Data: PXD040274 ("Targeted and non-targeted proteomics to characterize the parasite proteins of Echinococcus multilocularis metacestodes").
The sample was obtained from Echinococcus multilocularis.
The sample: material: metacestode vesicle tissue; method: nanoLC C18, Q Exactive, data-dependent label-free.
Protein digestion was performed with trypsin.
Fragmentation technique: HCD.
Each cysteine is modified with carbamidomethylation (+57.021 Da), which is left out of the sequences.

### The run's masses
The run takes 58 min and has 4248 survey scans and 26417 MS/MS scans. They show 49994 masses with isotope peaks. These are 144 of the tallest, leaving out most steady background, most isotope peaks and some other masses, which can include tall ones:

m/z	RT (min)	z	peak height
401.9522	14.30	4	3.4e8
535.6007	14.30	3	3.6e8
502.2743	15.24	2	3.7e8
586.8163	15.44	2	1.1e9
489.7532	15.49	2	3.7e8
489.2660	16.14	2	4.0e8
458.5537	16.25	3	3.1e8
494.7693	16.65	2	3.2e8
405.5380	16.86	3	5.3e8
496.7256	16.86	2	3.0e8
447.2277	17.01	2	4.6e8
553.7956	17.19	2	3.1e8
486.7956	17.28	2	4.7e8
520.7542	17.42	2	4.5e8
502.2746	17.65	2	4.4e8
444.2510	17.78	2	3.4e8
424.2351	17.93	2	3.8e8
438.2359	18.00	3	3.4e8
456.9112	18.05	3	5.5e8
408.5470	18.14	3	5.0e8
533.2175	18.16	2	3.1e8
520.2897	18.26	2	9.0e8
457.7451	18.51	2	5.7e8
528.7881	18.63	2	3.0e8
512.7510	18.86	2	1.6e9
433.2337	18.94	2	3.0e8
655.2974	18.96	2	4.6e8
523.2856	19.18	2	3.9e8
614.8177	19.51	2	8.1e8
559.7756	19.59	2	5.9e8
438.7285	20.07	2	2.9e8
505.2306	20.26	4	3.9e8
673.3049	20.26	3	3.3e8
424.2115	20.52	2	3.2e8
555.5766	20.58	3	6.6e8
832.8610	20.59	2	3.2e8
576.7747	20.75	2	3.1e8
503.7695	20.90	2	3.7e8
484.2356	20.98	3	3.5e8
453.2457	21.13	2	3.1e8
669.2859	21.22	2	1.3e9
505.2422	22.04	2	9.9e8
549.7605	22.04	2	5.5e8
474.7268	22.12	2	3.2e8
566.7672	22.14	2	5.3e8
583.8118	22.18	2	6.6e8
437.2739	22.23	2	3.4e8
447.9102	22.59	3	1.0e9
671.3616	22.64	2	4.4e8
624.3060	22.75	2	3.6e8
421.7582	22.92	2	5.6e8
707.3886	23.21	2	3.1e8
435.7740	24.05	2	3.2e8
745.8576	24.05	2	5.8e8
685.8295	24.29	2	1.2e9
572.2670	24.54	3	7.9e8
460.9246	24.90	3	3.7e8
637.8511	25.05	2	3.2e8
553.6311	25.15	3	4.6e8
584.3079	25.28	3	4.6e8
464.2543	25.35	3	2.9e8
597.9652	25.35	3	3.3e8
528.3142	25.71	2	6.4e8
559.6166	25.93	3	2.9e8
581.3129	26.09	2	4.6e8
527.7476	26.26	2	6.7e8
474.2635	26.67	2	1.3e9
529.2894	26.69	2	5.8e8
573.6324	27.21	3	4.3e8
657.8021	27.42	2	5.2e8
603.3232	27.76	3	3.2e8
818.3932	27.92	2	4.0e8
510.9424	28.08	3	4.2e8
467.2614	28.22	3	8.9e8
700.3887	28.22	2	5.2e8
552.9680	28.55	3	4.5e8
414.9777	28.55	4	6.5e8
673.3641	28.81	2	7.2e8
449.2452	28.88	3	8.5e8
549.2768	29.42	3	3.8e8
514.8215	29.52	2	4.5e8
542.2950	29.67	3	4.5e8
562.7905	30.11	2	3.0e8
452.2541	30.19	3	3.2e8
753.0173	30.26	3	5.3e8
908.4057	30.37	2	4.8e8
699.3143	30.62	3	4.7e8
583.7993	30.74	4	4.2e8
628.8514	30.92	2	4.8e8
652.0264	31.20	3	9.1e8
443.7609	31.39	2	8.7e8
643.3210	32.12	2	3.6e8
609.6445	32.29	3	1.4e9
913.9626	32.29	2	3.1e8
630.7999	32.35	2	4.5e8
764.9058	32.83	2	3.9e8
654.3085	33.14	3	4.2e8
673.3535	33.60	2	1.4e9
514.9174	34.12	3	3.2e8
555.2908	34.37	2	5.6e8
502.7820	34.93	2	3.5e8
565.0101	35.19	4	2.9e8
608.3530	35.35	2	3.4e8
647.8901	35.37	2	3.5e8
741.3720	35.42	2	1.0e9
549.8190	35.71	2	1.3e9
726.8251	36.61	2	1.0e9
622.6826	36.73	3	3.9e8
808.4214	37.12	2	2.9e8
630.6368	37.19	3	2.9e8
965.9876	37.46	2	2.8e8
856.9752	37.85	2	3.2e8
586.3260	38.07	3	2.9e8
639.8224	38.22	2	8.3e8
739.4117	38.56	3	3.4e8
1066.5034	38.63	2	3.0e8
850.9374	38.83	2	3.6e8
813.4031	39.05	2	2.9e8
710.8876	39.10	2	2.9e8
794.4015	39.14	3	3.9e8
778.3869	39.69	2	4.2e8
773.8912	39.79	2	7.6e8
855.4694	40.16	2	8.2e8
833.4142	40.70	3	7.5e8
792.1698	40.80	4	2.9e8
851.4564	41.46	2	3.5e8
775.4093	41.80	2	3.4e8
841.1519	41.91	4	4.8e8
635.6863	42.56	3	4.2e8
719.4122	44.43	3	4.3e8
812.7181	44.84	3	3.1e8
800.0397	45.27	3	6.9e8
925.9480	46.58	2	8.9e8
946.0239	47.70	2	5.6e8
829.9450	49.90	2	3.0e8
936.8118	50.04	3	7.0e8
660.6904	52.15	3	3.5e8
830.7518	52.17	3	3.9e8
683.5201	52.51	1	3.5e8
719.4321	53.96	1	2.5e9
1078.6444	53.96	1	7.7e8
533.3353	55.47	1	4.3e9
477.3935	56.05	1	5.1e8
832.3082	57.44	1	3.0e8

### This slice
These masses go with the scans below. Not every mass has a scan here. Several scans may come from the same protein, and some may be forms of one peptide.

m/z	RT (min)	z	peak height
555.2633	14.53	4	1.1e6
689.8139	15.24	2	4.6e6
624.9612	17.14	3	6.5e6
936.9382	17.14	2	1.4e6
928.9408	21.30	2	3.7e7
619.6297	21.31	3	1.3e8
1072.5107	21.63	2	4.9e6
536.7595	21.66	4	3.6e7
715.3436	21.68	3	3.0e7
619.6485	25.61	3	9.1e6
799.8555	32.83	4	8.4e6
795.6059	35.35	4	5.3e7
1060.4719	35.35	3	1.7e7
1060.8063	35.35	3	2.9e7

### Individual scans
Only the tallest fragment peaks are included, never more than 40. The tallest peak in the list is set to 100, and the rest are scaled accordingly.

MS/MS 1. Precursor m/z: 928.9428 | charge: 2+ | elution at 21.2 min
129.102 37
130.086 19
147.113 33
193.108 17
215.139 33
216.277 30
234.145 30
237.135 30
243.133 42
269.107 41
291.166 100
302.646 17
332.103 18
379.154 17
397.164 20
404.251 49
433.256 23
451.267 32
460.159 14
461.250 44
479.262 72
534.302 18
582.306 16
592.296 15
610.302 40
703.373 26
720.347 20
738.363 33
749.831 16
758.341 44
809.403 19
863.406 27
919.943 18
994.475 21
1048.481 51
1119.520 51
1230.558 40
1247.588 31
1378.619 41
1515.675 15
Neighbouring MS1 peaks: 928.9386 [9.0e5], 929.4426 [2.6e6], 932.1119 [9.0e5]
Ranking:
1. ELVHMQAGQCGNQIGSK (near certain, 99%)
What each peak is:
* 147.113 = y1
* 234.145 = y2
* 291.166 = y3
* 404.251 = y4
* 703.373 = y7
* 863.406 = y8
* 1048.481 = y10
* 1119.520 = y11
* 1247.588 = y12
* 1378.619 = y13
* 1515.675 = y14
* 758.341 = y14^2+
* 243.133 = b2
* 479.262 = b4
* 610.302 = b5
* 738.363 = b6
* 809.403 = b7
* 994.475 = b9
* 129.102 = y1-H2O
* 130.086 = y1-NH3
* 1230.558 = y12-NH3
* 749.831 = y14-NH3^2+
* 461.250 = b4-H2O
* 592.296 = b5-H2O
* 720.347 = b6-H2O
* 215.139 = a2
* 451.267 = a4
* 582.306 = a5
* 919.943 = precursor-H2O^2+
* 237.135 = int(VH)
* 269.107 = int(HM)
* 332.103 = int(CGN)
* 397.164 = int(HMQ)
* 460.159 = int(QCGN)

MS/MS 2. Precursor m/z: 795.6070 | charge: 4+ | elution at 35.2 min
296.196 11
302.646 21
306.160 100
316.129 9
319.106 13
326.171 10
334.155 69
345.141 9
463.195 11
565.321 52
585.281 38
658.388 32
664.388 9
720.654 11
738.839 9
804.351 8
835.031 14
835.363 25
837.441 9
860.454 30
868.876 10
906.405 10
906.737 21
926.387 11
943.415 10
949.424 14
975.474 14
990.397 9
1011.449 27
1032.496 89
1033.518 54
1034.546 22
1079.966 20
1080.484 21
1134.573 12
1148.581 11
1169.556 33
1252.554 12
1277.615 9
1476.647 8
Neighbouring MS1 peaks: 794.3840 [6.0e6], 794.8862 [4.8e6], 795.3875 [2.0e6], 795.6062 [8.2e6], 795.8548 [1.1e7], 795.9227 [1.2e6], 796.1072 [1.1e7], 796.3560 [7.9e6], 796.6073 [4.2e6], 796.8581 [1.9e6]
Ranking:
1. FWETISQEHGIDEMGSYHGDSDLQLER (near certain, 99%)
What each peak is:
* 658.388 = y5
* 860.454 = y7
* 975.474 = y8
* 1032.496 = y9
* 1169.556 = y10
* 585.281 = y10^2+
* 1476.647 = y13
* 738.839 = y13^2+
* 804.351 = y14^2+
* 868.876 = y15^2+
* 926.387 = y16^2+
* 1011.449 = y18^2+
* 1079.966 = y19^2+
* 835.031 = y22^3+
* 906.405 = y24^3+
* 949.424 = y25^3+
* 334.155 = b2
* 463.195 = b3
* 306.160 = a2
* 316.129 = int(WE)
* 345.141 = int(SQE)
* 835.363 = y22^3+ isotope
* 906.737 = y24^3+ isotope

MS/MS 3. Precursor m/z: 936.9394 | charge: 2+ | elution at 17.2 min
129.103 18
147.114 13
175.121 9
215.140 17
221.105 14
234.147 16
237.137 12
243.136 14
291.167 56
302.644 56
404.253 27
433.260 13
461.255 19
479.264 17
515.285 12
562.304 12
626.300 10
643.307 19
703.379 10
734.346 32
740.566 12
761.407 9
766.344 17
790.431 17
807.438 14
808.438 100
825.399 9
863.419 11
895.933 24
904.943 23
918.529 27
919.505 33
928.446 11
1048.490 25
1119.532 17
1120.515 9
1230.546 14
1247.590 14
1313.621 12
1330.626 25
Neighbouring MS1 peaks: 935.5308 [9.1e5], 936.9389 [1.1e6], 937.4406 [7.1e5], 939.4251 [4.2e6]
Compared with scan 1, the neutral mass is about 15.99 Da heavier. Shared peaks include scan 1's y2, y3, y4, y7, y8, y10, y11 and y12. Moved by the same mass, divided by the ion's charge: that scan's b5 to 626.300, b7 to 825.399, y14^2+ to 766.344.
Ranking:
1. ELVHM[Oxidation]QAGQCGNQIGSK (near certain, 99%)
What each peak is:
* 147.114 = y1
* 234.147 = y2
* 291.167 = y3
* 404.253 = y4
* 703.379 = y7
* 863.419 = y8
* 1048.490 = y10
* 1119.532 = y11
* 1247.590 = y12
* 766.344 = y14^2+
* 243.136 = b2
* 479.264 = b4
* 626.300 = b5
* 825.399 = b7
* 129.103 = y1-H2O
* 515.285 = y5-NH3
* 1330.626 = y13-CH4SO
* 734.346 = y14-CH4SO^2+
* 461.255 = b4-H2O
* 562.304 = b5-CH4SO
* 215.140 = a2
* 904.943 = precursor-CH4SO^2+

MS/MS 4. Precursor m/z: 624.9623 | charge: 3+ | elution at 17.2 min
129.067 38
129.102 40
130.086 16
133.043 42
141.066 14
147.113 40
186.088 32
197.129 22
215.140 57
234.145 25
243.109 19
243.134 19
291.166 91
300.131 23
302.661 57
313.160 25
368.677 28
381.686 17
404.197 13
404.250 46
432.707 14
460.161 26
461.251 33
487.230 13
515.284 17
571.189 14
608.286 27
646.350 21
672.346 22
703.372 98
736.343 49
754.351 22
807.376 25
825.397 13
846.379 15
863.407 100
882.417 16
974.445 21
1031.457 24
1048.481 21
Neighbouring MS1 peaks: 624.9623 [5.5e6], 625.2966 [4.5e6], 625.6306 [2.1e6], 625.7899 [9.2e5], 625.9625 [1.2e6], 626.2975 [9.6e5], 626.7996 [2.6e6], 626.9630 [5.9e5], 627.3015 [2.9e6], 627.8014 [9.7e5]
Same neutral mass as scan 3, at another charge and at about the same time. Recurring here: that scan's b7, y1, y2, y3, y4, y7, y8 and y10.
Ranking:
1. ELVHM[Oxidation]QAGQCGNQIGSK (near certain, 99%)
What each peak is:
* 147.113 = y1
* 234.145 = y2
* 291.166 = y3
* 404.250 = y4
* 646.350 = y6
* 703.372 = y7
* 863.407 = y8
* 1048.481 = y10
* 243.134 = b2
* 754.351 = b6
* 825.397 = b7
* 882.417 = b8
* 129.102 = y1-H2O
* 130.086 = y1-NH3
* 515.284 = y5-NH3
* 846.379 = y8-NH3
* 974.445 = y9-NH3
* 487.230 = y9-H2O^2+
* 1031.457 = y10-NH3
* 461.251 = b4-H2O
* 608.286 = b5-H2O
* 736.343 = b6-H2O
* 368.677 = b6-H2O^2+
* 807.376 = b7-H2O
* 404.197 = b7-H2O^2+
* 432.707 = b8-H2O^2+
* 215.140 = a2
* 129.067 = int(AG)
* 186.088 = int(GQ)
* 243.109 = int(NQ)
* 300.131 = int(GNQ)
* 460.161 = int(QCGN)
* 133.043 = immonium C(cam)

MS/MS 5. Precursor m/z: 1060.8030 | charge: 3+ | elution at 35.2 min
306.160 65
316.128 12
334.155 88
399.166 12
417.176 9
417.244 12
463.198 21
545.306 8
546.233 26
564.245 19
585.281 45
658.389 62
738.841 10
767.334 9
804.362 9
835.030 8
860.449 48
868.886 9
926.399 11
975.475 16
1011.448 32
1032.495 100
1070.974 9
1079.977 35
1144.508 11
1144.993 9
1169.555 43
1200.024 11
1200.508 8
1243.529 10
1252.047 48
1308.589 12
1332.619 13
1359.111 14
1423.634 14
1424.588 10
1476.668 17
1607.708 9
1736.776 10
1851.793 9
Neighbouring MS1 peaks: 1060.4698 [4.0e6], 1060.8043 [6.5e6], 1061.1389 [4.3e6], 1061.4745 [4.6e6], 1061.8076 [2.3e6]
Ranking:
1. FWETISQEHGIDEMGSYHGDSDLQLER picked at isotope +1 (near certain, 99%)
What each peak is:
* 417.244 = y3
* 545.306 = y4
* 658.389 = y5
* 860.449 = y7
* 975.475 = y8
* 1032.495 = y9
* 1169.555 = y10
* 585.281 = y10^2+
* 1332.619 = y11
* 1476.668 = y13
* 738.841 = y13^2+
* 1607.708 = y14
* 804.362 = y14^2+
* 868.886 = y15^2+
* 1851.793 = y16
* 926.399 = y16^2+
* 1011.448 = y18^2+
* 1079.977 = y19^2+
* 1144.508 = y20^2+
* 1252.047 = y22^2+
* 1308.589 = y23^2+
* 1359.111 = y24^2+
* 1423.634 = y25^2+
* 334.155 = b2
* 463.198 = b3
* 564.245 = b4
* 1070.974 = y19-H2O^2+
* 1200.024 = y21-NH3^2+
* 1243.529 = y22-NH3^2+
* 546.233 = b4-H2O
* 306.160 = a2
* 316.128 = int(WE)
* 399.166 = int(WET-H2O)
* 417.176 = int(WET)

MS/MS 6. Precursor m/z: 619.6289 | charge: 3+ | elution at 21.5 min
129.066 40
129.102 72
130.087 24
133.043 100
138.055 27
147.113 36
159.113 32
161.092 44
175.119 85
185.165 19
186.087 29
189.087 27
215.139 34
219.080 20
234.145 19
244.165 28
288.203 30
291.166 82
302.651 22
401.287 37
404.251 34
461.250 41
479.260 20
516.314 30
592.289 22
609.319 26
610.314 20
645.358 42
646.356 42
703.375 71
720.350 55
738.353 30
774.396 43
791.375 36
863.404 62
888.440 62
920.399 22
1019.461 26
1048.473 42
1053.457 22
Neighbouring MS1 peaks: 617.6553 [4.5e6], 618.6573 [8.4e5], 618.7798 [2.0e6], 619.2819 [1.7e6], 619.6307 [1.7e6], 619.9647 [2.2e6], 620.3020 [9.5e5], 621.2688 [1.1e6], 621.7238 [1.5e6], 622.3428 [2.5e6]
The same neutral mass as scan 1, at another charge and at about the same time. Shared peaks include scan 1's b4, y1, y2, y3, y4, y7 and y8.
Ranking:
1. ELVHMQAGQCGNQIGSK (near certain, 99%)
What each peak is:
* 147.113 = y1
* 234.145 = y2
* 291.166 = y3
* 404.251 = y4
* 646.356 = y6
* 703.375 = y7
* 863.404 = y8
* 479.260 = b4
* 129.102 = y1-H2O
* 130.087 = y1-NH3
* 461.250 = b4-H2O
* 592.289 = b5-H2O
* 720.350 = b6-H2O
* 215.139 = a2
* 129.066 = int(AG)
* 186.087 = int(GQ)
* 133.043 = immonium C(cam)

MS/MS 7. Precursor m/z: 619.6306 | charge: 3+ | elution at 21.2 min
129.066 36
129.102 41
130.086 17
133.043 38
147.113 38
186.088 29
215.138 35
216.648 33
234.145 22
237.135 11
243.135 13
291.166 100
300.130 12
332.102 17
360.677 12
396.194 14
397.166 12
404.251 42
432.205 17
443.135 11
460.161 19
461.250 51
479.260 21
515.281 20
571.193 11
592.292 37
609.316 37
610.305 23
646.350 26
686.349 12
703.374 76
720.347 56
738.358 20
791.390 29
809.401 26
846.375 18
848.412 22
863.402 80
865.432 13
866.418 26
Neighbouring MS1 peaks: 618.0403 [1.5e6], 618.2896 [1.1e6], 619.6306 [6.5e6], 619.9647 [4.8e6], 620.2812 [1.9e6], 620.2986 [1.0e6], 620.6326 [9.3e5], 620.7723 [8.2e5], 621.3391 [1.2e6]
Same neutral mass as scan 1, in a different charge state and at about the same time. Shared peaks include scan 1's b6, b7, y1, y2, y3, y4, y7 and y8.
Ranking:
1. ELVHMQAGQCGNQIGSK (near certain, 99%)
What each peak is:
* 147.113 = y1
* 234.145 = y2
* 291.166 = y3
* 404.251 = y4
* 646.350 = y6
* 703.374 = y7
* 863.402 = y8
* 432.205 = y8^2+
* 243.135 = b2
* 479.260 = b4
* 610.305 = b5
* 738.358 = b6
* 809.401 = b7
* 866.418 = b8
* 129.102 = y1-H2O
* 130.086 = y1-NH3
* 515.281 = y5-NH3
* 686.349 = y7-NH3
* 846.375 = y8-NH3
* 461.250 = b4-H2O
* 592.292 = b5-H2O
* 720.347 = b6-H2O
* 360.677 = b6-H2O^2+
* 791.390 = b7-H2O
* 396.194 = b7-H2O^2+
* 848.412 = b8-H2O
* 215.138 = a2
* 129.066 = int(AG)
* 186.088 = int(GQ)
* 237.135 = int(VH)
* 300.130 = int(GNQ)
* 332.102 = int(CGN)
* 397.166 = int(HMQ)
* 460.161 = int(QCGN)
* 133.043 = immonium C(cam)

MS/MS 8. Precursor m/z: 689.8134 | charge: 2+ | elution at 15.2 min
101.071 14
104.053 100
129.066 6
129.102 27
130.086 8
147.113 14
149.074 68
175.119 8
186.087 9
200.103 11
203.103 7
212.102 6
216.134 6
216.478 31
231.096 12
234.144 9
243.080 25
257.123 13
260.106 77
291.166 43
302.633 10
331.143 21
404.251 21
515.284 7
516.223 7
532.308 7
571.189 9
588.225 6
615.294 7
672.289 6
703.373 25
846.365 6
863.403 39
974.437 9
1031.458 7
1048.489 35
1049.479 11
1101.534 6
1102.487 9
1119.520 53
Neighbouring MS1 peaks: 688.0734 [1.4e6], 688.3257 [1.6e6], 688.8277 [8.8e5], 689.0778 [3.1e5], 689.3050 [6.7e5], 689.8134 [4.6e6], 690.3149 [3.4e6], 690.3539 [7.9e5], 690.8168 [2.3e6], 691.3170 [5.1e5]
Relative to scan 6, the neutral mass is about 478.25 Da lighter. Shared peaks include scan 6's y1, y2, y3, y4, y7 and y8.
Ranking:
1. MQAGQCGNQIGSK (near certain, 99%)
What each peak is:
* 147.113 = y1
* 234.144 = y2
* 291.166 = y3
* 404.251 = y4
* 532.308 = y5
* 703.373 = y7
* 863.403 = y8
* 1048.489 = y10
* 1119.520 = y11
* 260.106 = b2
* 331.143 = b3
* 516.223 = b5
* 129.102 = y1-H2O
* 130.086 = y1-NH3
* 216.134 = y2-H2O
* 515.284 = y5-NH3
* 974.437 = y9-NH3
* 1031.458 = y10-NH3
* 1102.487 = y11-NH3
* 243.080 = b2-NH3
* 129.066 = int(AG)
* 186.087 = int(GQ)
* 200.103 = int(QA)
* 257.123 = int(QAG)
* 101.071 = immonium Q
* 104.053 = immonium M

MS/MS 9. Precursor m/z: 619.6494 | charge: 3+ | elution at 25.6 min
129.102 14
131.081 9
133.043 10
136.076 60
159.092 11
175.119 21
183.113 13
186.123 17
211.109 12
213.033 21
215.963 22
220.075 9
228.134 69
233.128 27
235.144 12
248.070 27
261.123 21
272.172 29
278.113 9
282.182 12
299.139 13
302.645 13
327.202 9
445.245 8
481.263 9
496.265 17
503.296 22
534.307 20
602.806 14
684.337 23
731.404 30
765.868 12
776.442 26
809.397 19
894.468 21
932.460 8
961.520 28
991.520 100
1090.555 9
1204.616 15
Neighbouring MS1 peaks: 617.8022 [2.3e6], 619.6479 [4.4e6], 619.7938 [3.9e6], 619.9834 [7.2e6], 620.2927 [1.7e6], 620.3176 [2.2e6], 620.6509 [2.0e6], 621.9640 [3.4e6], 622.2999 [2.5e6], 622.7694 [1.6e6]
Ranking:
1. INVYYNEGQGGKYVPR (near certain, 99%)
What each peak is:
* 175.119 = y1
* 272.172 = y2
* 186.123 = y3^2+
* 534.307 = y4
* 776.442 = y7
* 961.520 = y9
* 481.263 = y9^2+
* 1090.555 = y10
* 1204.616 = y11
* 602.806 = y11^2+
* 684.337 = y12^2+
* 765.868 = y13^2+
* 228.134 = b2
* 327.202 = b3
* 211.109 = b2-NH3
* 278.113 = int(YN)
* 136.076 = immonium Y

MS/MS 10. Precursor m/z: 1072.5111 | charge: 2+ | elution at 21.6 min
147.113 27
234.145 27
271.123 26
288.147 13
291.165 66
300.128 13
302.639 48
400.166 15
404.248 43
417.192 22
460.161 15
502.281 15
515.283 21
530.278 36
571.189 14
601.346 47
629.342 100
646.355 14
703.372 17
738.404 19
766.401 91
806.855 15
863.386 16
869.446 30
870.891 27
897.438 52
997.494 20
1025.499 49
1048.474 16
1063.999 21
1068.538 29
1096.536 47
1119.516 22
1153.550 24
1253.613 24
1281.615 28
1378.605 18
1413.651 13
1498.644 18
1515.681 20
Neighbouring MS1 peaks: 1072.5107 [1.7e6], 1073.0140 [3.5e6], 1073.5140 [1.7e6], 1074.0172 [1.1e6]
Relative to scan 1, the neutral mass is about 287.14 Da heavier. The peaks in common include scan 1's y2, y3, y4, y7, y10, y11, y13 and y14. Moved by the same mass: scan 1's b2 to 530.278 (b4 here), b4 to 766.401 (b6 here), b5 to 897.438 (b7 here), b6 to 1025.499 (b8 here), b7 to 1096.536 (b9 here).
Ranking:
1. MRELVHMQAGQCGNQIGSK (near certain, 99%)
What each peak is:
* 147.113 = y1
* 234.145 = y2
* 291.165 = y3
* 404.248 = y4
* 646.355 = y6
* 703.372 = y7
* 1048.474 = y10
* 1119.516 = y11
* 1378.605 = y13
* 1515.681 = y14
* 288.147 = b2
* 417.192 = b3
* 530.278 = b4
* 629.342 = b5
* 766.401 = b6
* 897.438 = b7
* 1025.499 = b8
* 1096.536 = b9
* 1153.550 = b10
* 1281.615 = b11
* 1498.644 = b13
* 806.855 = b14^2+
* 870.891 = b15^2+
* 515.283 = y5-NH3
* 271.123 = b2-NH3
* 400.166 = b3-NH3
* 502.281 = a4
* 601.346 = a5
* 738.404 = a6
* 869.446 = a7
* 1068.538 = a9
* 1253.613 = a11
* 1063.999 = precursor-NH3^2+
* 300.128 = int(GNQ)
* 460.161 = int(QCGN)

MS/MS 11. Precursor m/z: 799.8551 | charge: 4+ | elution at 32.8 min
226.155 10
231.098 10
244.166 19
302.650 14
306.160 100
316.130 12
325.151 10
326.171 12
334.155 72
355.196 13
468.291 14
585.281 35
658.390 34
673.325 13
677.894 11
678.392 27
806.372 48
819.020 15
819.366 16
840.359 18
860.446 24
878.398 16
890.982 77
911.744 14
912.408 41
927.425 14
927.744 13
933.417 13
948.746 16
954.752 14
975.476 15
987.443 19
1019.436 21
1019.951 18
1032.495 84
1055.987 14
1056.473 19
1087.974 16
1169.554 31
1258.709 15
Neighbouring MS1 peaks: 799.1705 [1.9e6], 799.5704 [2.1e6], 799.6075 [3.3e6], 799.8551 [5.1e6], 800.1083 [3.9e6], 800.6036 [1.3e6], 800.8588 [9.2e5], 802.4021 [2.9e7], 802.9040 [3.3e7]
Ranking:
1. FWETISQEHGIDEM[Oxidation]GSYHGDSDLQLER picked at isotope +1 (very likely, 90%)
What each peak is:
* 658.390 = y5
* 860.446 = y7
* 975.476 = y8
* 1032.495 = y9
* 1169.554 = y10
* 585.281 = y10^2+
* 1019.436 = y18^2+
* 1087.974 = y19^2+
* 840.359 = y22^3+
* 911.744 = y24^3+
* 954.752 = y25^3+
* 334.155 = b2
* 987.443 = y18-CH4SO^2+
* 306.160 = a2
* 231.098 = int(ET)
* 316.130 = int(WE)

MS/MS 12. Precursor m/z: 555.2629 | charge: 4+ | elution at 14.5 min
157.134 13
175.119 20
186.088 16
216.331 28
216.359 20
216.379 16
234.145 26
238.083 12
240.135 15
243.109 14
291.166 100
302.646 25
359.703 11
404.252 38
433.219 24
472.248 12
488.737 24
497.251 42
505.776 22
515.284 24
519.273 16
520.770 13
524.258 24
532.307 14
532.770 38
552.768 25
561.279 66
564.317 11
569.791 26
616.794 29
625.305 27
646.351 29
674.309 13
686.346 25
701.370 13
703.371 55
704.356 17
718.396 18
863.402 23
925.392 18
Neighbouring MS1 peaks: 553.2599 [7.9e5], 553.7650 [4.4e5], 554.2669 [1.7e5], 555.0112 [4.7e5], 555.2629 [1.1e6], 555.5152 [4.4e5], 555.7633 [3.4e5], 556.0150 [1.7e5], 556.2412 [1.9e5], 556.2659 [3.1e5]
Compared with scan 10, this peptide measures about 74.01 Da heavier. Shared peaks include scan 10's y2, y3, y4, y6 and y7.
Ranking:
1. [Acetyl]-M[Oxidation]RELVHM[Oxidation]QAGQCGNQIGSK (very likely, 90%)
What each peak is:
* 234.145 = y2
* 291.166 = y3
* 404.252 = y4
* 532.307 = y5
* 646.351 = y6
* 703.371 = y7
* 863.402 = y8
* 515.284 = y5-NH3
* 686.346 = y7-NH3
* 497.251 = int(LVHM[Oxidation])

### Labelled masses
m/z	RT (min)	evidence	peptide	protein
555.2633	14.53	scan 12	[Acetyl]-M[Oxidation]RELVHM[Oxidation]QAGQCGNQIGSK	TUB-3
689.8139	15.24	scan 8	MQAGQCGNQIGSK	TUB-3
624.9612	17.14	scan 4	ELVHM[Oxidation]QAGQCGNQIGSK	TUB-3
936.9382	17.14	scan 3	ELVHM[Oxidation]QAGQCGNQIGSK	TUB-3
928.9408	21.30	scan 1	ELVHMQAGQCGNQIGSK	TUB-3
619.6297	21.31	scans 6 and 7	ELVHMQAGQCGNQIGSK	TUB-3
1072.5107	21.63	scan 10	MRELVHMQAGQCGNQIGSK	TUB-3
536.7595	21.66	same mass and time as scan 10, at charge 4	MRELVHMQAGQCGNQIGSK	TUB-3
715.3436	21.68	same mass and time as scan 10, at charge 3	MRELVHMQAGQCGNQIGSK	TUB-3
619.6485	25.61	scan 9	INVYYNEGQGGKYVPR	TUB-3
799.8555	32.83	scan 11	FWETISQEHGIDEM[Oxidation]GSYHGDSDLQLER picked at isotope +1	TUB-3
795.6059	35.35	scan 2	FWETISQEHGIDEMGSYHGDSDLQLER	TUB-3
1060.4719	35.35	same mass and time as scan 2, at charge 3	FWETISQEHGIDEMGSYHGDSDLQLER	TUB-3
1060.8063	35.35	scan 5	FWETISQEHGIDEMGSYHGDSDLQLER picked at isotope +1	TUB-3

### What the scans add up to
- Scans 1, 2, 3, 4, 5, 6, 7, 8, 9, 10, 11 and 12: 5 peptides of Tubulin beta-3 chain (TUB-3, Q9NFZ5). These scans cover residues 1-62 of its 443 residues.